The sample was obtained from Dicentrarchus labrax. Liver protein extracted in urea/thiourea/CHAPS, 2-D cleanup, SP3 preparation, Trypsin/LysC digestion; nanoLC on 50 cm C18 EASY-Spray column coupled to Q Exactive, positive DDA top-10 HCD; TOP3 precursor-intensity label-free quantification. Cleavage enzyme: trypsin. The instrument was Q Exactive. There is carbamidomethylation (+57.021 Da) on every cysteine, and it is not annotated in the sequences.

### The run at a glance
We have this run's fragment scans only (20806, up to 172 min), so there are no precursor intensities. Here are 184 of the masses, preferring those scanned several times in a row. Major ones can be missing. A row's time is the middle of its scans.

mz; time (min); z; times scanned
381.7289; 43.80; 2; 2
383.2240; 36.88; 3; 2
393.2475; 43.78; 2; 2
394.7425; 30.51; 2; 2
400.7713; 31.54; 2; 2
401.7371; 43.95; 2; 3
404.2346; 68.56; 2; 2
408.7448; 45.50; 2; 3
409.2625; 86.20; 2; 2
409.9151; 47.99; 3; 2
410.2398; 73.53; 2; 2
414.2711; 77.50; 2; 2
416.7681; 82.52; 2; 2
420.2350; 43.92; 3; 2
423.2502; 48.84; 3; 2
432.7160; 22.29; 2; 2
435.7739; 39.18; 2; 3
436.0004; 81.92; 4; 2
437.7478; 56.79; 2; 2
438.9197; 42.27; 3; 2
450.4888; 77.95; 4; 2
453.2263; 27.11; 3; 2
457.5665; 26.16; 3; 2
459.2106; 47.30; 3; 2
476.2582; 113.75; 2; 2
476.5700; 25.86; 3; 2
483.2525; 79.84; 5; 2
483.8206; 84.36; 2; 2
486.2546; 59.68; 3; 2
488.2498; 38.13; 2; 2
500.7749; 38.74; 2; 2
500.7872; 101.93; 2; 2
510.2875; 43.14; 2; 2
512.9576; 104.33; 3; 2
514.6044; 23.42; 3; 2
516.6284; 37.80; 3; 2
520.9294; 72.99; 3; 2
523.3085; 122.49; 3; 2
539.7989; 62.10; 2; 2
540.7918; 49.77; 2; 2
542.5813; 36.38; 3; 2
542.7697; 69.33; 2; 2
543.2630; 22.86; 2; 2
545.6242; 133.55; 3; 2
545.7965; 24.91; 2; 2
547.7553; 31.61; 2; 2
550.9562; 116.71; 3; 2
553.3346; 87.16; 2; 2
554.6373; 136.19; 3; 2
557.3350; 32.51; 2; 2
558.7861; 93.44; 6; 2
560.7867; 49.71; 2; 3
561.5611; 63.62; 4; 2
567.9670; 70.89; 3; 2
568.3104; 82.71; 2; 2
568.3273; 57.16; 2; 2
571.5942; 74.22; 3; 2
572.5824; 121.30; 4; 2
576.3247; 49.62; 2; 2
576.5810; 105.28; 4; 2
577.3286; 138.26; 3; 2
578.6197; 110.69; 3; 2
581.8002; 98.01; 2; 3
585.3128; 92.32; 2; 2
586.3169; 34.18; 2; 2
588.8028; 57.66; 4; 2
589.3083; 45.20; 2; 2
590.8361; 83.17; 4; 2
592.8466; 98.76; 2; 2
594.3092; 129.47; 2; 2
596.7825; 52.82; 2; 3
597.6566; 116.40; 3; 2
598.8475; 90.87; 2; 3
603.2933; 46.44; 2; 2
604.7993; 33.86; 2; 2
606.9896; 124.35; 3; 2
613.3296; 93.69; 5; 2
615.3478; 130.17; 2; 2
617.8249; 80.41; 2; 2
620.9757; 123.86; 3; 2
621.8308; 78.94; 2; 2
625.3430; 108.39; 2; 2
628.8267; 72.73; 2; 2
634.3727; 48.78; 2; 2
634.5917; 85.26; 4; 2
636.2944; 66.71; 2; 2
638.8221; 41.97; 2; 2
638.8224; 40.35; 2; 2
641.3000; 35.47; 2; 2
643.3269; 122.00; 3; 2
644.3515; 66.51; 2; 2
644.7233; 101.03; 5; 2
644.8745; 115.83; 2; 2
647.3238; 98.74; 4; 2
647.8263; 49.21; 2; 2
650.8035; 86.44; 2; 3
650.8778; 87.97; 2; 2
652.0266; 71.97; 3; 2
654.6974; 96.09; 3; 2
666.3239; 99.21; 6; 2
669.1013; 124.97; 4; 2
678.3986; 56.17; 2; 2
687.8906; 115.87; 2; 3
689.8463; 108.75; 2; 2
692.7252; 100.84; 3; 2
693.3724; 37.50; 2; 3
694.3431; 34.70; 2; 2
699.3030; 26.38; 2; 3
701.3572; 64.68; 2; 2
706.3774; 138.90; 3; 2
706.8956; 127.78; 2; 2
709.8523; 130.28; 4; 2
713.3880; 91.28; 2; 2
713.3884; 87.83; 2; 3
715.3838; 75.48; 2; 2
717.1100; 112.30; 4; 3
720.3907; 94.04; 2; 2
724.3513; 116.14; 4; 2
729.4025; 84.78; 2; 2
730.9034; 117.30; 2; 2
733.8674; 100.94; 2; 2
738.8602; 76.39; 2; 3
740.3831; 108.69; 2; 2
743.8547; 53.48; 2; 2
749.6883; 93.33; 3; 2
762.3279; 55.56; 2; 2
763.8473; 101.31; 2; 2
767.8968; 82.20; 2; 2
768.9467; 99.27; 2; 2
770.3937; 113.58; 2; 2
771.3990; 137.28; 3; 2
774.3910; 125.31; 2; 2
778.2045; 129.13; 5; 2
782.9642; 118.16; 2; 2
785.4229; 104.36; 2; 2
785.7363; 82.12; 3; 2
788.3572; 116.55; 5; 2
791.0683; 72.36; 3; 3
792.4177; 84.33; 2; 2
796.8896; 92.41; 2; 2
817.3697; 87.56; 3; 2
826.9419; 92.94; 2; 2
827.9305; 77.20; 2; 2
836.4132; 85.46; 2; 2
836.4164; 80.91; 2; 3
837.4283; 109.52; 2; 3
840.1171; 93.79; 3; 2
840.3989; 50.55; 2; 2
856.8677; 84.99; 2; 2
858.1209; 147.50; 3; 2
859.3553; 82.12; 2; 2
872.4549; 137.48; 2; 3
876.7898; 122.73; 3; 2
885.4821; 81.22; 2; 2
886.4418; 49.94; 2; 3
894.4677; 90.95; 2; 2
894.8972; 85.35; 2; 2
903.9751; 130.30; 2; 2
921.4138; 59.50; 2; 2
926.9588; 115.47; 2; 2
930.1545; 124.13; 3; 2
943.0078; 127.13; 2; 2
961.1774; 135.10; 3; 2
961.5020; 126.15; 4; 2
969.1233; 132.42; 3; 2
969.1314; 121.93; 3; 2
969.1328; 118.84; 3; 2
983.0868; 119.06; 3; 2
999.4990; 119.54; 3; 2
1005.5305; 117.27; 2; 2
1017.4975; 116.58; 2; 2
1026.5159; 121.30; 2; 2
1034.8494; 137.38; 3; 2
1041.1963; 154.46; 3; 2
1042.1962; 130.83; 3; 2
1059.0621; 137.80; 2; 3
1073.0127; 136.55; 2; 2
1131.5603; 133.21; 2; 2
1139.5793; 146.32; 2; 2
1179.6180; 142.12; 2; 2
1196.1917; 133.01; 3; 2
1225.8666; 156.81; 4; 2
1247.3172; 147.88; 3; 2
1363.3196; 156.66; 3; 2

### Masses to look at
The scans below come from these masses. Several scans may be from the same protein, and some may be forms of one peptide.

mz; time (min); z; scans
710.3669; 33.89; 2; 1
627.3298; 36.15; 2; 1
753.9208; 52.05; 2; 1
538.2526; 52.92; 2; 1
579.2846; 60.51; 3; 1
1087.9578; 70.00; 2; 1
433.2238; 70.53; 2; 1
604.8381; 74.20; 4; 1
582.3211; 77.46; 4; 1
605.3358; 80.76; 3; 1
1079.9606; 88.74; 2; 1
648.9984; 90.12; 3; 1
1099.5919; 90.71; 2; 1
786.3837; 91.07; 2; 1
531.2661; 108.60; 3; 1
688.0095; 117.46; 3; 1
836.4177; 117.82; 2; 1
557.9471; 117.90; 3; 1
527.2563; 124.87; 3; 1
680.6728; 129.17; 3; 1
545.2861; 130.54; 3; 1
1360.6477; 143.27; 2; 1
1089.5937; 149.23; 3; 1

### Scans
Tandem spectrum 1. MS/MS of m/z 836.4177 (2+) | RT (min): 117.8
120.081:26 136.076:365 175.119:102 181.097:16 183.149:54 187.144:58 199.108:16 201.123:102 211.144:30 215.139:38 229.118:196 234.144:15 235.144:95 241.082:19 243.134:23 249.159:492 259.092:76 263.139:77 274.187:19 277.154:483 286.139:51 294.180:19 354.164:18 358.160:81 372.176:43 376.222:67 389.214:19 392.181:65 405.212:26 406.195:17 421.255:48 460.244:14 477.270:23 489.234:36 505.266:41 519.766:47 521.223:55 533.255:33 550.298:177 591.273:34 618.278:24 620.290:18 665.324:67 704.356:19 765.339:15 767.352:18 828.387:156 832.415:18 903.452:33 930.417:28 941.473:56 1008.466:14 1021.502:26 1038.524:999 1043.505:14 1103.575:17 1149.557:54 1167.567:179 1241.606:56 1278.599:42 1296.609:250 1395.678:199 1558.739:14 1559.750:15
Suggested sequence: IYVEEPIYDEFVR
Conf.: high, 99%
From: Aldehyde dehydrogenase 1 family, member A2 (A0A8C4GT73)
Matched peaks:
m/z 175.119: y1
m/z 274.187: y2
m/z 421.255: y3
m/z 550.298: y4
m/z 665.324: y5
m/z 828.387: y6
m/z 941.473: y7
m/z 1038.524: y8
m/z 519.766: y8++
m/z 1167.567: y9
m/z 1296.609: y10
m/z 1395.678: y11
m/z 1558.739: y12
m/z 277.154: b2
m/z 376.222: b3
m/z 505.266: b4
m/z 1021.502: y8-NH3
m/z 1149.557: y9-H2O
m/z 1278.599: y10-H2O
m/z 249.159: a2
m/z 477.270: a4
m/z 183.149: int. PI-CO
m/z 201.123: int. VE-CO
m/z 211.144: int. PI
m/z 229.118: int. VE
m/z 235.144: int. YV-CO
m/z 241.082: int. EE-H2O
m/z 259.092: int. EE
m/z 263.139: int. YV
m/z 358.160: int. VEE
m/z 392.181: int. YVE
m/z 489.234: int. PIYD
m/z 521.223: int. YVEE
m/z 618.278: int. PIYDE
m/z 765.339: int. PIYDEF
m/z 120.081: immonium F
m/z 136.076: immonium Y
m/z 1559.750: y12 isotope

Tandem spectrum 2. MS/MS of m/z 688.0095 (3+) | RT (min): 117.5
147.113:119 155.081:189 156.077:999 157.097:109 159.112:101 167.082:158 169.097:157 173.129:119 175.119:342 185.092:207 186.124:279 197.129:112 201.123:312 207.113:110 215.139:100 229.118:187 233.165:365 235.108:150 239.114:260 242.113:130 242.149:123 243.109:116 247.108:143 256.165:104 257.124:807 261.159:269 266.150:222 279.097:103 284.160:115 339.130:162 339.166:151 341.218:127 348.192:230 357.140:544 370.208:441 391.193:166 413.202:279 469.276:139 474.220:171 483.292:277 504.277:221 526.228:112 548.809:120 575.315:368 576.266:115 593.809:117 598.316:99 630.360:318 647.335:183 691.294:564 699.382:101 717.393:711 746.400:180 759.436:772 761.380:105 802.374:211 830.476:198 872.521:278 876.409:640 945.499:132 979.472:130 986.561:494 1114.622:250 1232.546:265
Suggested sequence: GKPSVEYDPGSDLSFLLTH
Conf.: high, 99%
From: Alpha-aspartyl dipeptidase (si:dkey-69o16.5, A0A8C4EN86)
Matched peaks:
m/z 156.077: y1
m/z 257.124: y2
m/z 483.292: y4
m/z 242.149: y4++
m/z 630.360: y5
m/z 717.393: y6
m/z 830.476: y7
m/z 945.499: y8
m/z 593.809: y11++
m/z 186.124: b2
m/z 370.208: b4
m/z 469.276: b5
m/z 598.316: b6
m/z 761.380: b7
m/z 876.409: b8
m/z 1232.546: b12
m/z 239.114: y2-H2O
m/z 699.382: y6-H2O
m/z 169.097: b2-NH3
m/z 266.150: b3-NH3
m/z 155.081: int. PG
m/z 157.097: int. PS-CO
m/z 167.082: int. PS-H2O
m/z 173.129: int. LS-CO
m/z 185.092: int. PS
m/z 197.129: int. LT-H2O
m/z 201.123: int. LS
m/z 207.113: int. SF-CO
m/z 215.139: int. LT
m/z 229.118: int. VE
m/z 233.165: int. FL-CO
m/z 235.108: int. SF
m/z 242.113: int. PGS
m/z 261.159: int. FL
m/z 279.097: int. YD
m/z 284.160: int. PSV
m/z 348.192: int. LSF
m/z 357.140: int. DPGS
m/z 413.202: int. PSVE
m/z 576.266: int. PSVEY
m/z 691.294: int. PSVEYD

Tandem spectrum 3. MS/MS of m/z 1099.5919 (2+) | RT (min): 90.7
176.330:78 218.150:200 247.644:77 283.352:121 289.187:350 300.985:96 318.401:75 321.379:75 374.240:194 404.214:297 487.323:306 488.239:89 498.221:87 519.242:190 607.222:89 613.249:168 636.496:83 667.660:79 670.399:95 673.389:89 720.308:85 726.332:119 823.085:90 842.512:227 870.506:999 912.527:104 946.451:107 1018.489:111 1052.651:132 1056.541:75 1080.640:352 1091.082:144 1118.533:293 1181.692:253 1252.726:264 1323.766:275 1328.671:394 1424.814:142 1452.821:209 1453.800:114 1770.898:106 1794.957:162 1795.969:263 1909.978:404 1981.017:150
Suggested sequence: RILTESGLPITAAENLDDAAK
Conf.: high, 99%
From: Succinate--CoA ligase [GDP-forming] subunit beta, mitochondrial (SUCLG2, A0A8P4GB30)
Matched peaks:
m/z 218.150: y2
m/z 289.187: y3
m/z 404.214: y4
m/z 519.242: y5
m/z 946.451: y9
m/z 1118.533: y11
m/z 1328.671: y13
m/z 870.506: b8
m/z 1080.640: b10
m/z 1181.692: b11
m/z 1252.726: b12
m/z 1323.766: b13
m/z 1452.821: b14
m/z 1794.957: b17
m/z 1909.978: b18
m/z 1981.017: b19
m/z 842.512: a8
m/z 1052.651: a10
m/z 1424.814: a14
m/z 1091.082: precursor-NH3++
m/z 1795.969: b17 isotope

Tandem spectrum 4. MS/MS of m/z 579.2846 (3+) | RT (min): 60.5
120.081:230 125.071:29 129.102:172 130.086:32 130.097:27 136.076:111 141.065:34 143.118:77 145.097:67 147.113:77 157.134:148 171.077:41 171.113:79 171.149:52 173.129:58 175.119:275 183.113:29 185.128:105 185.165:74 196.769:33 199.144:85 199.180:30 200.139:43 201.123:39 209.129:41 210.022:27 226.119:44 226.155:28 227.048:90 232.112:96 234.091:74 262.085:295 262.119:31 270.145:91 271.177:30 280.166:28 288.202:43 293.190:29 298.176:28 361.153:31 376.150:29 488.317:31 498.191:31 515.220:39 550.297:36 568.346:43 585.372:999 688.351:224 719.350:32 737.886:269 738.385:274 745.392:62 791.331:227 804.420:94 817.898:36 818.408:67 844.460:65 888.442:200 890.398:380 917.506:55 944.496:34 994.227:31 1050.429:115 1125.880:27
Suggested sequence: TCVFERENDPSLLR
Conf.: high, 99%
From: acetyl-CoA carboxylase (acaca, A0A8C4HG19)
Matched peaks:
m/z 175.119: y1
m/z 288.202: y2
m/z 488.317: y4
m/z 585.372: y5
m/z 293.190: y5++
m/z 550.297: y9++
m/z 688.351: y11++
m/z 737.886: y12++
m/z 817.898: y13++
m/z 262.085: b2
m/z 361.153: b3
m/z 271.177: y2-NH3
m/z 568.346: y5-NH3
m/z 234.091: a2
m/z 173.129: int. SL-CO
m/z 183.113: int. SL-H2O
m/z 201.123: int. SL
m/z 280.166: int. PSL-H2O
m/z 298.176: int. PSL
m/z 515.220: int. REND
m/z 120.081: immonium F
m/z 738.385: y12++ isotope

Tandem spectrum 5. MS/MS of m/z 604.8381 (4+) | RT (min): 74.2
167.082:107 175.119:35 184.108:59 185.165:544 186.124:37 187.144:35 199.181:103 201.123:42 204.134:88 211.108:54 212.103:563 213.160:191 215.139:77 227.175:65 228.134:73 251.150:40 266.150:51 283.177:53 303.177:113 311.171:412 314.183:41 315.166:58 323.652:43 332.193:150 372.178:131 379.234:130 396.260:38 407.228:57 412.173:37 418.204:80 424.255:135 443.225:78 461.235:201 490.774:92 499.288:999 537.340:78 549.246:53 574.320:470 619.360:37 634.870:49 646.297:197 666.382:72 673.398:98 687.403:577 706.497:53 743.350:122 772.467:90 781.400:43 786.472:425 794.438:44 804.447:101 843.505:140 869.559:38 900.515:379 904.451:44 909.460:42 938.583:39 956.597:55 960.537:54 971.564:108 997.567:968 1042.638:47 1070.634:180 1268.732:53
Suggested sequence: VQQAELHTGALPSIQAVALRGEK
Conf.: fairly high, 90%
From: acetyl-CoA carboxylase (acaca, A0A8C4HG19)
Matched peaks:
m/z 673.398: y6
m/z 772.467: y7
m/z 843.505: y8
m/z 971.564: y9
m/z 1268.732: y12
m/z 634.870: y12++
m/z 228.134: b2
m/z 315.166: y3-H2O
m/z 211.108: b2-NH3
Further peaks fit a co-eluting peptide: IVPNVLLEQGK (2+, m/z 605.36): y2 204.134, b2 213.160, y3 332.193, b4 424.255, y4 461.235, y5 574.320, y6 687.403, y7 786.472, y8 900.515, y9 997.567

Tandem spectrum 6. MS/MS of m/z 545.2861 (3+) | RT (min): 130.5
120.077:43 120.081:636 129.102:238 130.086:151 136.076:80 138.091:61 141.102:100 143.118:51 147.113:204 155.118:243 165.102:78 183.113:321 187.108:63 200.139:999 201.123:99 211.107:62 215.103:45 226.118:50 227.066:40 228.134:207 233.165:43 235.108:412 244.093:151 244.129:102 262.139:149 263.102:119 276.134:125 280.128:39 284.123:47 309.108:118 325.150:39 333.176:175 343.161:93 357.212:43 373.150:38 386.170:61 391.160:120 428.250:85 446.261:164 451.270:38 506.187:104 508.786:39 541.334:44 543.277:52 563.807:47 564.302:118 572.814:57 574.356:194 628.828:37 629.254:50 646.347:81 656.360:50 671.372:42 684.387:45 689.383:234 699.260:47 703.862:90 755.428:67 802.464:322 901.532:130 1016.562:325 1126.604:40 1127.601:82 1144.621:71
Suggested sequence: NLDFQDVLDKLADK
Conf.: high, 99%
From: RNA-splicing ligase RtcB homolog (RTCB, A0A8P4K0Z3)
Matched peaks:
m/z 147.113: y1
m/z 262.139: y2
m/z 333.176: y3
m/z 446.261: y4
m/z 574.356: y5
m/z 689.383: y6
m/z 802.464: y7
m/z 901.532: y8
m/z 451.270: y8++
m/z 1016.562: y9
m/z 508.786: y9++
m/z 1144.621: y10
m/z 572.814: y10++
m/z 646.347: y11++
m/z 703.862: y12++
m/z 228.134: b2
m/z 343.161: b3
m/z 129.102: y1-H2O
m/z 130.086: y1-NH3
m/z 244.129: y2-H2O
m/z 428.250: y4-H2O
m/z 671.372: y6-H2O
m/z 1126.604: y10-H2O
m/z 1127.601: y10-NH3
m/z 563.807: y10-H2O++
m/z 564.302: y10-NH3++
m/z 211.107: b2-NH3
m/z 325.150: b3-H2O
m/z 200.139: a2
m/z 187.108: int. DV-CO
m/z 215.103: int. DV
m/z 235.108: int. DF-CO
m/z 244.093: int. QD
m/z 263.102: int. DF
m/z 276.134: int. FQ
m/z 357.212: int. LDK
m/z 391.160: int. DFQ
m/z 506.187: int. DFQD
m/z 120.081: immonium F

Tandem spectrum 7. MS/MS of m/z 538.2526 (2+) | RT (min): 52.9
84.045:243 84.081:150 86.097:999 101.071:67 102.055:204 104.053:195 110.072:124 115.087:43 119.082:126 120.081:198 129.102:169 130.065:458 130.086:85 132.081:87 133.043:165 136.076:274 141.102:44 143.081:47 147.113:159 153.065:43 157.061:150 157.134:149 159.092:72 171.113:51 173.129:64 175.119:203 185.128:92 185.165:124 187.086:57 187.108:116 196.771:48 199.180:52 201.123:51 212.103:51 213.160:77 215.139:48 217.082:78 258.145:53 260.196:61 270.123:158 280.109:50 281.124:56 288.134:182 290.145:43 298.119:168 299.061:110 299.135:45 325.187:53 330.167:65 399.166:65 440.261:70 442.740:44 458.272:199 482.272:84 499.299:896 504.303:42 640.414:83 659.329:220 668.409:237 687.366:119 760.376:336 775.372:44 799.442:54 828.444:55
Suggested sequence: EWTCPNLR
Conf.: high, 99%
From: Constitutive coactivator of PPAR-gamma-like protein 2 (fam120c, A0A8P4GN28)
Matched peaks:
m/z 175.119: y1
m/z 499.299: y4
m/z 659.329: y5
m/z 330.167: y5++
m/z 760.376: y6
m/z 482.272: y4-NH3
m/z 298.119: b2-H2O
m/z 399.166: b3-H2O
m/z 102.055: a1
m/z 288.134: a2
m/z 325.187: int. PNL
m/z 84.045: immonium E-H2O
m/z 86.097: immonium L/I
m/z 133.043: immonium C(cam)
m/z 159.092: immonium W

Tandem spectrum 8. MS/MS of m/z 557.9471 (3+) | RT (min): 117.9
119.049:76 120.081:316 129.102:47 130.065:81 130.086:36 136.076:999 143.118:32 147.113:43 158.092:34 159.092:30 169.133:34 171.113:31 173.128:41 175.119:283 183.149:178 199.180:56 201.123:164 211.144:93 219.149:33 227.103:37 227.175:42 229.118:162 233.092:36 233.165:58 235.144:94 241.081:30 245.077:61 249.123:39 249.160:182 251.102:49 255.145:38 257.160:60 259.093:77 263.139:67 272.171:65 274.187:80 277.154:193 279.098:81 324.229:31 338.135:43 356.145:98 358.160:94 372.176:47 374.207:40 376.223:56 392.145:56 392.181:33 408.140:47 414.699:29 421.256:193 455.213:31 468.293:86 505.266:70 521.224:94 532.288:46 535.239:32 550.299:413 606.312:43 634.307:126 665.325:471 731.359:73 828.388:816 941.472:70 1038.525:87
The same neutral mass as scan 1, at another charge and at about the same time. Recurring here: that scan's y1, y2, y3, y4, y5, y6, y7 and y8.
Suggested sequence: IYVEEPIYDEFVR
Conf.: high, 99%
From: Aldehyde dehydrogenase 1 family, member A2 (A0A8C4GT73)
Matched peaks:
m/z 175.119: y1
m/z 274.187: y2
m/z 421.256: y3
m/z 550.299: y4
m/z 665.325: y5
m/z 828.388: y6
m/z 414.699: y6++
m/z 941.472: y7
m/z 1038.525: y8
m/z 277.154: b2
m/z 376.223: b3
m/z 505.266: b4
m/z 634.307: b5
m/z 731.359: b6
m/z 158.092: y1-NH3
m/z 257.160: y2-NH3
m/z 532.288: y4-H2O
m/z 249.160: a2
m/z 606.312: a5
m/z 183.149: int. PI-CO
m/z 201.123: int. VE-CO
m/z 211.144: int. PI
m/z 227.103: int. EP
m/z 229.118: int. VE
m/z 235.144: int. YV-CO
m/z 241.081: int. EE-H2O
m/z 245.077: int. DE
m/z 251.102: int. YD-CO
m/z 259.093: int. EE
m/z 263.139: int. YV
m/z 279.098: int. YD
m/z 338.135: int. EEP-H2O
m/z 356.145: int. EEP
m/z 358.160: int. VEE
m/z 374.207: int. PIY
m/z 392.145: int. DEF
m/z 392.181: int. YVE
m/z 408.140: int. YDE
m/z 455.213: int. VEEP
m/z 521.224: int. YVEE
m/z 120.081: immonium F
m/z 136.076: immonium Y

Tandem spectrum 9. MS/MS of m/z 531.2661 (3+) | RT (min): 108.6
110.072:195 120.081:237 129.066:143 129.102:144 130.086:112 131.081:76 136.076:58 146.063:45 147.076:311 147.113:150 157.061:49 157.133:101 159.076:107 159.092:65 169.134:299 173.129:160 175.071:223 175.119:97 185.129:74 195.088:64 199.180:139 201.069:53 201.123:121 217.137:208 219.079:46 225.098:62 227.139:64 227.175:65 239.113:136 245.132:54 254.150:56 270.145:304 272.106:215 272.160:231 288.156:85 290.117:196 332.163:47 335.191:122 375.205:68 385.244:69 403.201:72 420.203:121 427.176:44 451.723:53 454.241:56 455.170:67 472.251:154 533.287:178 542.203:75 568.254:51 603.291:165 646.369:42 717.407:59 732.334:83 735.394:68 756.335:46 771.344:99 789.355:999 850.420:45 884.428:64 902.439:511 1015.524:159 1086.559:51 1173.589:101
Suggested sequence: SSLMSALLGEMHSTK
Conf.: high, 99%
From: Canalicular multispecific organic anion transporter 1 (abcc2, A0A8P4K7F6)
Matched peaks:
m/z 147.113: y1
m/z 335.191: y3
m/z 472.251: y4
m/z 603.291: y5
m/z 732.334: y6
m/z 789.355: y7
m/z 902.439: y8
m/z 451.723: y8++
m/z 1015.524: y9
m/z 1086.559: y10
m/z 1173.589: y11
m/z 175.071: b2
m/z 288.156: b3
m/z 129.102: y1-H2O
m/z 130.086: y1-NH3
m/z 159.092: y3-H2O++
m/z 454.241: y4-H2O
m/z 771.344: y7-H2O
m/z 884.428: y8-H2O
m/z 157.061: b2-H2O
m/z 270.145: b3-H2O
m/z 147.076: a2
m/z 131.081: int. SA-CO
m/z 157.133: int. AL-CO
m/z 159.076: int. SA
m/z 173.129: int. SL-CO
m/z 185.129: int. AL
m/z 199.180: int. LL-CO
m/z 201.069: int. MS-H2O
m/z 201.123: int. SL
m/z 217.137: int. LM-CO
m/z 219.079: int. MS
m/z 225.098: int. HS
m/z 227.175: int. LL
m/z 245.132: int. LM
m/z 254.150: int. SAL-H2O
m/z 272.106: int. MSA-H2O
m/z 272.160: int. SAL
m/z 290.117: int. MSA
m/z 332.163: int. SLM
m/z 385.244: int. SALL
m/z 403.201: int. LMSA
m/z 455.170: int. GEMH
m/z 110.072: immonium H

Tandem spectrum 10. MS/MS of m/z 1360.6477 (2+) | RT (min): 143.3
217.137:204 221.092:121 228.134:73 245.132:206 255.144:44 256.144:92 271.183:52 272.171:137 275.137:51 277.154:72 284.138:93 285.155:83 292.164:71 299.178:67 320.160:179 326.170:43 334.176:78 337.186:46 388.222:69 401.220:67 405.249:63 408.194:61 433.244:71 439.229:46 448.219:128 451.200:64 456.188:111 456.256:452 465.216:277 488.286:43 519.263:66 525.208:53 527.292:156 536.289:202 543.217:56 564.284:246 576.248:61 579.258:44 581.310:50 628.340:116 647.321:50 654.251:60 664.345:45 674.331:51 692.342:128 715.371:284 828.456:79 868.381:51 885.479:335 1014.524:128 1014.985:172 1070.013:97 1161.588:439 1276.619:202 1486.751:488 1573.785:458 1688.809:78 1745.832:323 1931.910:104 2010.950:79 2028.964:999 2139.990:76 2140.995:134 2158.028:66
Suggested sequence: MLYGVQPWGDSPIDFEGLSTAPSPR
Conf.: fairly high, 90%
From: acetyl-CoA carboxylase (acaca, A0A8C4HG19)
Matched peaks:
m/z 272.171: y2
m/z 456.256: y4
m/z 527.292: y5
m/z 628.340: y6
m/z 715.371: y7
m/z 828.456: y8
m/z 885.479: y9
m/z 1014.524: y10
m/z 1161.588: y11
m/z 1276.619: y12
m/z 1486.751: y14
m/z 1573.785: y15
m/z 1688.809: y16
m/z 1745.832: y17
m/z 1931.910: y18
m/z 2028.964: y19
m/z 1014.985: y19++
m/z 245.132: b2
m/z 408.194: b3
m/z 465.216: b4
m/z 564.284: b5
m/z 692.342: b6
m/z 255.144: y2-NH3
m/z 439.229: y4-NH3
m/z 2010.950: y19-H2O
m/z 2139.990: y20-NH3
m/z 1070.013: y20-H2O++
m/z 674.331: b6-H2O
m/z 217.137: a2
m/z 536.289: a5
m/z 664.345: a6
m/z 221.092: int. YG
m/z 228.134: int. VQ
m/z 256.144: int. PW-CO
m/z 277.154: int. LY
m/z 284.138: int. PW
m/z 285.155: int. GVQ
m/z 320.160: int. YGV
m/z 326.170: int. PID
m/z 334.176: int. LYG
m/z 433.244: int. LYGV
m/z 448.219: int. YGVQ
m/z 456.188: int. PWGD
m/z 543.217: int. PWGDS
m/z 2140.995: y20-NH3 isotope

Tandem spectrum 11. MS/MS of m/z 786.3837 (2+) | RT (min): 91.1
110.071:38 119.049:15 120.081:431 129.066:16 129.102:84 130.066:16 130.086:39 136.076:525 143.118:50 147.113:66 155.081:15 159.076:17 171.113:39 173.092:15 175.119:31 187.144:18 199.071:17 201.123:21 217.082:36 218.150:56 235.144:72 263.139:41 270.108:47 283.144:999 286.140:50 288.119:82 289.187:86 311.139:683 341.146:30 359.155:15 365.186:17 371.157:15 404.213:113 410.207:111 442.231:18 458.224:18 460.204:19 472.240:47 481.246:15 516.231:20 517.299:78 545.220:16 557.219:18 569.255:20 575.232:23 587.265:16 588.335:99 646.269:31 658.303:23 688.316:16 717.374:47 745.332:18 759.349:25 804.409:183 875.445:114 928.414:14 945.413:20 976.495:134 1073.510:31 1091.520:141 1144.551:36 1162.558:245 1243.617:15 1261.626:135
Suggested sequence: FYVADTASEALDAAK
Conf.: high, 99%
From: Succinate--CoA ligase [GDP-forming] subunit beta, mitochondrial (SUCLG2, A0A8P4GB30)
Matched peaks:
m/z 147.113: y1
m/z 218.150: y2
m/z 289.187: y3
m/z 404.213: y4
m/z 517.299: y5
m/z 588.335: y6
m/z 717.374: y7
m/z 804.409: y8
m/z 875.445: y9
m/z 976.495: y10
m/z 1091.520: y11
m/z 1162.558: y12
m/z 1261.626: y13
m/z 311.139: b2
m/z 410.207: b3
m/z 481.246: b4
m/z 129.102: y1-H2O
m/z 130.086: y1-NH3
m/z 201.123: y2-NH3
m/z 1073.510: y11-H2O
m/z 1144.551: y12-H2O
m/z 1243.617: y13-H2O
m/z 283.144: a2
m/z 143.118: int. VA-CO
m/z 155.081: int. TA-H2O
m/z 159.076: int. AS
m/z 171.113: int. VA
m/z 173.092: int. TA
m/z 199.071: int. DT-H2O
m/z 217.082: int. DT
m/z 235.144: int. YV-CO
m/z 263.139: int. YV
m/z 270.108: int. ADT-H2O
m/z 286.140: int. VAD
m/z 288.119: int. ADT
m/z 359.155: int. ADTA
m/z 120.081: immonium F
m/z 136.076: immonium Y

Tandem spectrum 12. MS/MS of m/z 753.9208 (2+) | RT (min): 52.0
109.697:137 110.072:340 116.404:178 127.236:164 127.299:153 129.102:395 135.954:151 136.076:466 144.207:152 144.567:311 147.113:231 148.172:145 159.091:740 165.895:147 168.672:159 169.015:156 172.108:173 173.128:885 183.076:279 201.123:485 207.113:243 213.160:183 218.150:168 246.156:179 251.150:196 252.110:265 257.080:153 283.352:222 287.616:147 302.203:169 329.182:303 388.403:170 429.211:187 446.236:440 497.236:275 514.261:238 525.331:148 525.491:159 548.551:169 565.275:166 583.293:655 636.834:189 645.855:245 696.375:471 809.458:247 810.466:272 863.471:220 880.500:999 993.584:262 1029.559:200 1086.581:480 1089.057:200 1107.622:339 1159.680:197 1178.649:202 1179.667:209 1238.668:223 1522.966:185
Suggested sequence: SLQANIALIHNNAK
Conf.: high, 99%
From: Zgc:136858 (A0A8P4K9H6)
Matched peaks:
m/z 147.113: y1
m/z 218.150: y2
m/z 446.236: y4
m/z 583.293: y5
m/z 696.375: y6
m/z 809.458: y7
m/z 880.500: y8
m/z 993.584: y9
m/z 1107.622: y10
m/z 201.123: b2
m/z 329.182: b3
m/z 514.261: b5
m/z 129.102: y1-H2O
m/z 429.211: y4-NH3
m/z 863.471: y8-NH3
m/z 497.236: b5-NH3
m/z 636.834: b12-NH3++
m/z 173.128: a2
m/z 251.150: int. IH
m/z 252.110: int. HN
m/z 110.072: immonium H

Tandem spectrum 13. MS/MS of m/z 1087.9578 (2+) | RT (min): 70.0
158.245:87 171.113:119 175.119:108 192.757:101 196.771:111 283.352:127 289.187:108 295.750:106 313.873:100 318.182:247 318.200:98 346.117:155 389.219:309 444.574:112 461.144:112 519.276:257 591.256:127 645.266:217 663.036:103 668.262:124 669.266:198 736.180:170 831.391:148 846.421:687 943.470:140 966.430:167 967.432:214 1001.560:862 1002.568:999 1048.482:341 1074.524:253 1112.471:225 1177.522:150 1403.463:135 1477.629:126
Suggested sequence: AVFAMDDM[Oxidation]TESDPTETEAAK
Conf.: low, 55%
Alternatives: AVFAM[Oxidation]DDMTESDPTETEAAK, very low, 35%
Too few site-determining ions to place the modification firmly.
From: Succinate--CoA ligase [GDP-forming] subunit beta, mitochondrial (SUCLG2, A0A8P4GB30)
Matched peaks (first sequence):
m/z 289.187: y3
m/z 519.276: y5
m/z 846.421: y8
m/z 1048.482: y10
m/z 1177.522: y11
m/z 171.113: b2
m/z 318.182: b3
m/z 389.219: b4

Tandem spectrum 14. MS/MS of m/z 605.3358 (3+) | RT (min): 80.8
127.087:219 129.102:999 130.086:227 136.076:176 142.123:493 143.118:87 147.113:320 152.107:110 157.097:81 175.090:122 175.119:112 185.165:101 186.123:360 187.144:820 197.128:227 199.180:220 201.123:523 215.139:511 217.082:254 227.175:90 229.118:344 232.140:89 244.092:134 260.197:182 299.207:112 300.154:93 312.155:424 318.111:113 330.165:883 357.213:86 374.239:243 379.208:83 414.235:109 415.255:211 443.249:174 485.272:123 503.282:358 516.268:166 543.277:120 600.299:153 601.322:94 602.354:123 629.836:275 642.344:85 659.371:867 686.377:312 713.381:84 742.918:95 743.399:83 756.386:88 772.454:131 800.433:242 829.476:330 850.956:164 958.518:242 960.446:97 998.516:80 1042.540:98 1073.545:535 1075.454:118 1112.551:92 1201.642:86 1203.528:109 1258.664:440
Suggested sequence: ITDIIGKDEGLGVENLK
Conf.: high, 99%
From: acetyl-CoA carboxylase (acaca, A0A8C4HG19)
Matched peaks:
m/z 147.113: y1
m/z 260.197: y2
m/z 374.239: y3
m/z 503.282: y4
m/z 602.354: y5
m/z 659.371: y6
m/z 772.454: y7
m/z 829.476: y8
m/z 958.518: y9
m/z 1073.545: y10
m/z 1201.642: y11
m/z 601.322: y11++
m/z 1258.664: y12
m/z 629.836: y12++
m/z 686.377: y13++
m/z 742.918: y14++
m/z 800.433: y15++
m/z 850.956: y16++
m/z 215.139: b2
m/z 330.165: b3
m/z 443.249: b4
m/z 1042.540: b10
m/z 129.102: y1-H2O
m/z 130.086: y1-NH3
m/z 357.213: y3-NH3
m/z 485.272: y4-H2O
m/z 642.344: y6-NH3
m/z 197.128: b2-H2O
m/z 312.155: b3-H2O
m/z 187.144: a2
m/z 415.255: a4
m/z 157.097: int. GV
m/z 186.123: int. GK
m/z 199.180: int. II-CO
m/z 201.123: int. DI-CO
m/z 217.082: int. TD
m/z 227.175: int. II
m/z 229.118: int. DI
m/z 244.092: int. EN
m/z 299.207: int. IGK
m/z 300.154: int. EGL
m/z 414.235: int. IGKD

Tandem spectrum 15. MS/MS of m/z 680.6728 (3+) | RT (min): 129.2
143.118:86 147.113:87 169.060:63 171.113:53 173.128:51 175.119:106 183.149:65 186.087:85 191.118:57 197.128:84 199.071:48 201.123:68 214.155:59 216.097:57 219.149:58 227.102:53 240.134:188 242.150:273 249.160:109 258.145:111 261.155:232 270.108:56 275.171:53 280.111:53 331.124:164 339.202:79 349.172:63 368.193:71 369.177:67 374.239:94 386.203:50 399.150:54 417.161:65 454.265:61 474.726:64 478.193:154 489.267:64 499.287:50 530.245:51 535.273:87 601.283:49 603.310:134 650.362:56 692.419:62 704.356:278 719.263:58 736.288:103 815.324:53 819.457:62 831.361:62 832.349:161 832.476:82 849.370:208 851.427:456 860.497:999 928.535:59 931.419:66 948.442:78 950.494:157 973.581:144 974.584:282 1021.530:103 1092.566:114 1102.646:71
Suggested sequence: ANNTDYGLVAAVFTNDINK
Conf.: high, 99%
From: Aldehyde dehydrogenase 1 family, member A2 (A0A8C4GT73)
Matched peaks:
m/z 147.113: y1
m/z 261.155: y2
m/z 374.239: y3
m/z 489.267: y4
m/z 603.310: y5
m/z 704.356: y6
m/z 851.427: y7
m/z 950.494: y8
m/z 1021.530: y9
m/z 1092.566: y10
m/z 186.087: b2
m/z 736.288: b7
m/z 849.370: b8
m/z 948.442: b9
m/z 169.060: b2-NH3
m/z 719.263: b7-NH3
m/z 831.361: b8-H2O
m/z 832.349: b8-NH3
m/z 931.419: b9-NH3
m/z 242.150: int. VAA
m/z 331.124: int. NTD
m/z 478.193: int. FTND

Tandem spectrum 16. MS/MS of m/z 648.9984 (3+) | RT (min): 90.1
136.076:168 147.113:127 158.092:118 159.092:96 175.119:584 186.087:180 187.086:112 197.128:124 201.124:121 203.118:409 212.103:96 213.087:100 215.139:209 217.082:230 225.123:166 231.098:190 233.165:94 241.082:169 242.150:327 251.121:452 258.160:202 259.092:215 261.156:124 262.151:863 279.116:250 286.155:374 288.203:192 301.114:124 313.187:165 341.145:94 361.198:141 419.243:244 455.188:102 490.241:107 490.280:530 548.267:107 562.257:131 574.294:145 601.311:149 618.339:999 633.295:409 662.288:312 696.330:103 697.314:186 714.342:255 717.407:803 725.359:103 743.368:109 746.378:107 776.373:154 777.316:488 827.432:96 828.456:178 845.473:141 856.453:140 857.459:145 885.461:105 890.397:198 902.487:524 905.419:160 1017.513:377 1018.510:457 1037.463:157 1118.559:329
Suggested sequence: IQAANSELTDGQVQAMLR
Conf.: high, 99%
From: acetyl-CoA carboxylase (acaca, A0A8C4HG19)
Matched peaks:
m/z 175.119: y1
m/z 288.203: y2
m/z 419.243: y3
m/z 490.280: y4
m/z 618.339: y5
m/z 717.407: y6
m/z 845.473: y7
m/z 902.487: y8
m/z 1017.513: y9
m/z 1118.559: y10
m/z 242.150: b2
m/z 313.187: b3
m/z 714.342: b7
m/z 827.432: b8
m/z 158.092: y1-NH3
m/z 601.311: y5-NH3
m/z 885.461: y8-NH3
m/z 225.123: b2-NH3
m/z 696.330: b7-H2O
m/z 697.314: b7-NH3
m/z 186.087: int. AN
m/z 197.128: int. LT-H2O
m/z 215.139: int. LT
m/z 217.082: int. SE
m/z 301.114: int. DGQ
Further peaks fit a co-eluting peptide: FMLELDGTENK (2+, m/z 648.81): y1 147.113, y2 261.156, b2 279.116, y5 548.267, y7 776.373, y8 905.419, y9 1018.510

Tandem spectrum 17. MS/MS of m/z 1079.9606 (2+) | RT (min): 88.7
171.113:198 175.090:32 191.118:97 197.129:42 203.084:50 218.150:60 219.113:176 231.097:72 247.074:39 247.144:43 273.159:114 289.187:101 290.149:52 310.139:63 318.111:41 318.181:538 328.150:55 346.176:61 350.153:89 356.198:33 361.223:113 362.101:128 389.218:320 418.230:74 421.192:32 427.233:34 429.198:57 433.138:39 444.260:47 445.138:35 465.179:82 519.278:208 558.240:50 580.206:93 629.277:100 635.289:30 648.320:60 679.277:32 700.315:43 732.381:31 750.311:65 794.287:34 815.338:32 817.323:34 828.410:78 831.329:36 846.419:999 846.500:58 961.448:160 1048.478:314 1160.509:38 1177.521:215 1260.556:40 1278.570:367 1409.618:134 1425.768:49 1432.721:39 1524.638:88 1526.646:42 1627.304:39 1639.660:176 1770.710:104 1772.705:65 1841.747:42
Suggested sequence: AVFAMDDMTESDPTETEAAK
Conf.: high, 99%
From: Succinate--CoA ligase [GDP-forming] subunit beta, mitochondrial (SUCLG2, A0A8P4GB30)
Matched peaks:
m/z 218.150: y2
m/z 289.187: y3
m/z 418.230: y4
m/z 519.278: y5
m/z 648.320: y6
m/z 846.419: y8
m/z 961.448: y9
m/z 1048.478: y10
m/z 1177.521: y11
m/z 1278.570: y12
m/z 1409.618: y13
m/z 1524.638: y14
m/z 1639.660: y15
m/z 1770.710: y16
m/z 1841.747: y17
m/z 171.113: b2
m/z 318.181: b3
m/z 389.218: b4
m/z 635.289: b6
m/z 750.311: b7
m/z 828.410: y8-H2O
m/z 1260.556: y12-H2O
m/z 361.223: a4
m/z 175.090: int. AM-CO
m/z 191.118: int. FA-CO
m/z 203.084: int. AM
m/z 219.113: int. FA
m/z 231.097: int. TE
m/z 247.074: int. MD
m/z 247.144: int. VF
m/z 310.139: int. PTE-H2O
m/z 318.111: int. AMD
m/z 328.150: int. PTE
m/z 350.153: int. FAM
m/z 362.101: int. MDD
m/z 429.198: int. PTET
m/z 433.138: int. AMDD
m/z 465.179: int. FAMD
m/z 558.240: int. PTETE
m/z 629.277: int. PTETEA

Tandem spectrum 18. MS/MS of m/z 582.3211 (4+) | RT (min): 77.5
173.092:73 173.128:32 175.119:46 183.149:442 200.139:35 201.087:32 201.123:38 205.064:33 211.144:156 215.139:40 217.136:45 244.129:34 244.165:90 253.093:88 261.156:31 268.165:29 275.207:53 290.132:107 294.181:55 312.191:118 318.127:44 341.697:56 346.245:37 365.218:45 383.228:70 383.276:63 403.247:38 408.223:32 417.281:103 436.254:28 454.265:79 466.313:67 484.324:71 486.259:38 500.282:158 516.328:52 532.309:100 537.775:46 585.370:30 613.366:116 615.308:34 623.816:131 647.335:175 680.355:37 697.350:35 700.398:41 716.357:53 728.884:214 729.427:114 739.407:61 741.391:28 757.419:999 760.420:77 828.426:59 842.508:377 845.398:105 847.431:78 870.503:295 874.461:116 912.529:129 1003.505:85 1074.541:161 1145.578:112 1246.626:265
Against scan 3, the neutral mass is about 128.09 Da heavier. The peaks in common include scan 3's b8. Shifted by that mass: that scan's y2 to 346.245 (y3 here), y3 to 417.281 (y4 here), y4 to 532.309 (y5 here), y5 to 647.335 (y6 here), y9 to 1074.541 (y10 here).
Suggested sequence: RILTESGLPITAAENLDDAAKK
Conf.: high, 99%
From: Succinate--CoA ligase [GDP-forming] subunit beta, mitochondrial (SUCLG2, A0A8P4GB30)
Matched peaks:
m/z 275.207: y2
m/z 346.245: y3
m/z 417.281: y4
m/z 532.309: y5
m/z 647.335: y6
m/z 760.420: y7
m/z 874.461: y8
m/z 1003.505: y9
m/z 1074.541: y10
m/z 537.775: y10++
m/z 1145.578: y11
m/z 1246.626: y12
m/z 623.816: y12++
m/z 680.355: y13++
m/z 728.884: y14++
m/z 486.259: y14+++
m/z 383.276: b3
m/z 484.324: b4
m/z 613.366: b5
m/z 700.398: b6
m/z 757.419: b7
m/z 870.503: b8
m/z 615.308: y12-NH3++
m/z 466.313: b4-H2O
m/z 341.697: b6-H2O++
m/z 739.407: b7-H2O
m/z 585.370: a5
m/z 729.427: a7
m/z 842.508: a8
m/z 173.092: int. TA
m/z 183.149: int. LP-CO
m/z 200.139: int. AK
m/z 201.087: int. AE
m/z 211.144: int. LP
m/z 215.139: int. LT
m/z 244.129: int. TAA
m/z 268.165: int. GLP
m/z 294.181: int. PIT-H2O
m/z 312.191: int. PIT
m/z 318.127: int. TES
m/z 383.228: int. PITA
m/z 454.265: int. PITAA

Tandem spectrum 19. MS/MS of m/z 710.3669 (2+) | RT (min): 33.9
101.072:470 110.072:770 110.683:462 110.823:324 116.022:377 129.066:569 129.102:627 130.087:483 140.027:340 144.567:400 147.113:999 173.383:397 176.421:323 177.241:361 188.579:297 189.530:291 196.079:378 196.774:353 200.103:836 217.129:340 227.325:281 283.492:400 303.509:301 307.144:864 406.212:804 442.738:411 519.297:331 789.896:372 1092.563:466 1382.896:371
Suggested sequence: AGAQSTTNAVLVCK
Conf.: high, 99%
From: RNA polymerase II-associated factor 1 homolog (A0A8C4I6J0)
Matched peaks:
m/z 147.113: y1
m/z 307.144: y2
m/z 406.212: y3
m/z 519.297: y4
m/z 1092.563: y10
m/z 129.066: b2
m/z 200.103: b3
m/z 129.102: y1-H2O
m/z 130.087: y1-NH3
m/z 101.072: a2

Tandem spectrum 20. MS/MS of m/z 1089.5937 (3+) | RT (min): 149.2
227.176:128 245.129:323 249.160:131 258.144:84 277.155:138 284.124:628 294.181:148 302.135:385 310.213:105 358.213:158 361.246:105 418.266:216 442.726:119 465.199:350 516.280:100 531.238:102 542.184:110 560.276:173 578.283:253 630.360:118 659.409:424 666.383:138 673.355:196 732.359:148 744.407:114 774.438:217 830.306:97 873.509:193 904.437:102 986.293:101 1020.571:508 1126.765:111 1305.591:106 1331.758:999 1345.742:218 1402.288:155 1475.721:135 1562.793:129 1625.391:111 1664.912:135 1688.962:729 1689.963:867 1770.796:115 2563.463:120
Suggested sequence: DSVYLATIESLNSGKPFLPTLFVDLQGTIK
Conf.: fairly high, 90%
From: Aldehyde dehydrogenase 1 family, member A2 (A0A8C4GT73)
Matched peaks:
m/z 361.246: y3
m/z 418.266: y4
m/z 659.409: y6
m/z 774.438: y7
m/z 873.509: y8
m/z 1020.571: y9
m/z 1331.758: y12
m/z 666.383: y12++
m/z 1688.962: y15
m/z 302.135: b3
m/z 465.199: b4
m/z 578.283: b5
m/z 284.124: b3-H2O
m/z 560.276: b5-H2O
m/z 732.359: b7-H2O
m/z 245.129: int. PF
m/z 249.160: int. YL-CO
m/z 277.155: int. YL
m/z 358.213: int. PFL
m/z 673.355: int. PTLFVD
m/z 1689.963: y15 isotope

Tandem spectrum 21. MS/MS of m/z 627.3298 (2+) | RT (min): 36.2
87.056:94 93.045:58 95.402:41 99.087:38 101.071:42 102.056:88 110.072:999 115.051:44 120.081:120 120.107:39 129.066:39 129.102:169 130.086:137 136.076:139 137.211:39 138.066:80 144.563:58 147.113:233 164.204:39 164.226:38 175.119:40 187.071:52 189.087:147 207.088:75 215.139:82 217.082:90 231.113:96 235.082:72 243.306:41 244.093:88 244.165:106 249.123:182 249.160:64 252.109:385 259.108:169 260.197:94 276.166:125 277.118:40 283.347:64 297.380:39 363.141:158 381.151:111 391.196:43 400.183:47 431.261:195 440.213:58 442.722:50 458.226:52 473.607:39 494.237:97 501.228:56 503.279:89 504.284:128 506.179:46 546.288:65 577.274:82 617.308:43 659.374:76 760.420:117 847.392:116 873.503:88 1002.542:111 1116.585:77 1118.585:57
Suggested sequence: HNEITIDGNLK
Conf.: high, 99%
From: Canalicular multispecific organic anion transporter 1 (abcc2, A0A8P4K7F6)
Matched peaks:
m/z 147.113: y1
m/z 260.197: y2
m/z 431.261: y4
m/z 546.288: y5
m/z 659.374: y6
m/z 760.420: y7
m/z 873.503: y8
m/z 1002.542: y9
m/z 1116.585: y10
m/z 252.109: b2
m/z 381.151: b3
m/z 494.237: b4
m/z 129.102: y1-H2O
m/z 130.086: y1-NH3
m/z 235.082: b2-NH3
m/z 363.141: b3-H2O
m/z 577.274: b5-H2O
m/z 215.139: int. IT
m/z 244.093: int. NE
m/z 400.183: int. IDGN
m/z 458.226: int. NEIT
m/z 87.056: immonium N
m/z 102.056: immonium E
m/z 110.072: immonium H

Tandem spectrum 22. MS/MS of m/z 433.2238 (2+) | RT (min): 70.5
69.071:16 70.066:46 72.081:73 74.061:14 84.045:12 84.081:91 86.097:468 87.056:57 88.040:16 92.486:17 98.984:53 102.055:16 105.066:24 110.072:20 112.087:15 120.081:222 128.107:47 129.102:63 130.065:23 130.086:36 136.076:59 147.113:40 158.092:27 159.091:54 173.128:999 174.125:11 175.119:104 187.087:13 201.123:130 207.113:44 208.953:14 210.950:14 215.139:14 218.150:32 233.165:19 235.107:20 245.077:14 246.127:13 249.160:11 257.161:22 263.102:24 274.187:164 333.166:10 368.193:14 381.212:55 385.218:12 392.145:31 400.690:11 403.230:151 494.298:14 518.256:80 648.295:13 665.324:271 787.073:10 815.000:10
Suggested sequence: SIFDEVR
Conf.: fairly high, 90%
Alternatives: SLFDEVR, very low, 10%
The sequence fits with Ile and with Leu.
From: glycogenin glucosyltransferase (gyg1a, A0A8C4FE28)
Matched peaks (first sequence):
m/z 175.119: y1
m/z 274.187: y2
m/z 403.230: y3
m/z 518.256: y4
m/z 665.324: y5
m/z 333.166: y5++
m/z 201.123: b2
m/z 158.092: y1-NH3
m/z 257.161: y2-NH3
m/z 385.218: y3-H2O
m/z 648.295: y5-NH3
m/z 173.128: a2
m/z 235.107: int. FD-CO
m/z 245.077: int. DE
m/z 263.102: int. FD
m/z 392.145: int. FDE
m/z 72.081: immonium V
m/z 84.045: immonium E-H2O
m/z 86.097: immonium L/I
m/z 88.040: immonium D
m/z 102.055: immonium E
m/z 112.087: immonium R-NH3
m/z 120.081: immonium F

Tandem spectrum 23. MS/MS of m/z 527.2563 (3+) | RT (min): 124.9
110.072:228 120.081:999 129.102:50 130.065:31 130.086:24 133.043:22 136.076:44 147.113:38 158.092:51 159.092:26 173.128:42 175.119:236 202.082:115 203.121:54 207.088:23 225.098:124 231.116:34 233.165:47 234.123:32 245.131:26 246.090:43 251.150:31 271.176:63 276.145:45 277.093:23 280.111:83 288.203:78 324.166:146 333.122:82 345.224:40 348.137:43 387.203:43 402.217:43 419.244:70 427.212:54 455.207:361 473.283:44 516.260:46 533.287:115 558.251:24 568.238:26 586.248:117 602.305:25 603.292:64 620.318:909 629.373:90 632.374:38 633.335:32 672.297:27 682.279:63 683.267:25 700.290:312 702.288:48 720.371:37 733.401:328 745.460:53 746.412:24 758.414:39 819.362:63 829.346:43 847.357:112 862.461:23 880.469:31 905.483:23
Suggested sequence: HSVMMNFLSNMLR
Conf.: high, 99%
From: Coatomer subunit gamma (copg2, A0A8C4I4I6)
Matched peaks:
m/z 175.119: y1
m/z 288.203: y2
m/z 419.244: y3
m/z 533.287: y4
m/z 620.318: y5
m/z 733.401: y6
m/z 880.469: y7
m/z 225.098: b2
m/z 324.166: b3
m/z 455.207: b4
m/z 586.248: b5
m/z 700.290: b6
m/z 847.357: b7
m/z 158.092: y1-NH3
m/z 271.176: y2-NH3
m/z 402.217: y3-NH3
m/z 516.260: y4-NH3
m/z 602.305: y5-H2O
m/z 603.292: y5-NH3
m/z 862.461: y7-H2O
m/z 207.088: b2-H2O
m/z 568.238: b5-H2O
m/z 682.279: b6-H2O
m/z 683.267: b6-NH3
m/z 829.346: b7-H2O
m/z 427.212: a4
m/z 558.251: a5
m/z 672.297: a6
m/z 819.362: a7
m/z 202.082: int. SN
m/z 203.121: int. VM-CO
m/z 231.116: int. VM
m/z 245.131: int. ML
m/z 246.090: int. MN
m/z 333.122: int. SNM
m/z 110.072: immonium H
m/z 120.081: immonium F

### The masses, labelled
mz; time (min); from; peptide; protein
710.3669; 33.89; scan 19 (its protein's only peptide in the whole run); AGAQSTTNAVLVCK; RNA polymerase II-associated factor 1 homolog (A0A8C4I6J0) (rests on one peptide)
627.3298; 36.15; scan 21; HNEITIDGNLK; abcc2
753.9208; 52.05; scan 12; SLQANIALIHNNAK; Zgc:136858 (A0A8P4K9H6)
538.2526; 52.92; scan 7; EWTCPNLR; fam120c
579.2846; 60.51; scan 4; TCVFERENDPSLLR; acaca
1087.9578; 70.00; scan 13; AVFAMDDM[Oxidation]TESDPTETEAAK (site uncertain); SUCLG2
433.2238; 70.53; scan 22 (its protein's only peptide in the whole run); SIFDEVR; gyg1a (rests on one peptide)
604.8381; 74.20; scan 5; VQQAELHTGALPSIQAVALRGEK; acaca
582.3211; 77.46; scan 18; RILTESGLPITAAENLDDAAKK; SUCLG2
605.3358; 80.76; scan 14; ITDIIGKDEGLGVENLK; acaca
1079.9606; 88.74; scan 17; AVFAMDDMTESDPTETEAAK; SUCLG2
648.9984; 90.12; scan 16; IQAANSELTDGQVQAMLR; acaca
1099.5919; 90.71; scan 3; RILTESGLPITAAENLDDAAK; SUCLG2
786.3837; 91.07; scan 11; FYVADTASEALDAAK; SUCLG2
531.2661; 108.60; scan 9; SSLMSALLGEMHSTK; abcc2
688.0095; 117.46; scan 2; GKPSVEYDPGSDLSFLLTH; si:dkey-69o16.5
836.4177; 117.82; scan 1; IYVEEPIYDEFVR; Aldehyde dehydrogenase 1 family, member A2 (A0A8C4GT73)
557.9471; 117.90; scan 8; IYVEEPIYDEFVR; Aldehyde dehydrogenase 1 family, member A2 (A0A8C4GT73)
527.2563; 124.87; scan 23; HSVMMNFLSNMLR; copg2
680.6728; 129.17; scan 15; ANNTDYGLVAAVFTNDINK; Aldehyde dehydrogenase 1 family, member A2 (A0A8C4GT73)
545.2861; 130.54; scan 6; NLDFQDVLDKLADK; RTCB
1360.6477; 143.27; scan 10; MLYGVQPWGDSPIDFEGLSTAPSPR; acaca
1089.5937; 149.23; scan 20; DSVYLATIESLNSGKPFLPTLFVDLQGTIK; Aldehyde dehydrogenase 1 family, member A2 (A0A8C4GT73)

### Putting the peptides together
- Scans 1, 8, 15 and 20: 3 peptides of Aldehyde dehydrogenase 1 family, member A2 (A0A8C4GT73). These scans cover residues 144-173, 354-366 and 466-484 of its 546 residues.
- Scans 3, 11, 13, 17 and 18: 4 peptides of Succinate--CoA ligase [GDP-forming] subunit beta, mitochondrial (SUCLG2, A0A8P4GB30). These scans cover residues 59-73, 281-300 and 412-433 of its 440 residues.
- Scans 4, 5, 10, 14 and 16: 5 peptides of acetyl-CoA carboxylase (acaca, A0A8C4HG19). These scans cover residues 516-540, 780-793, 864-886, 1864-1880 and 2314-2331 of its 2429 residues.
- Scans 9 and 21: 2 peptides of Canalicular multispecific organic anion transporter 1 (abcc2, A0A8P4K7F6). These scans cover residues 726-740 and 1221-1231 of its 1581 residues.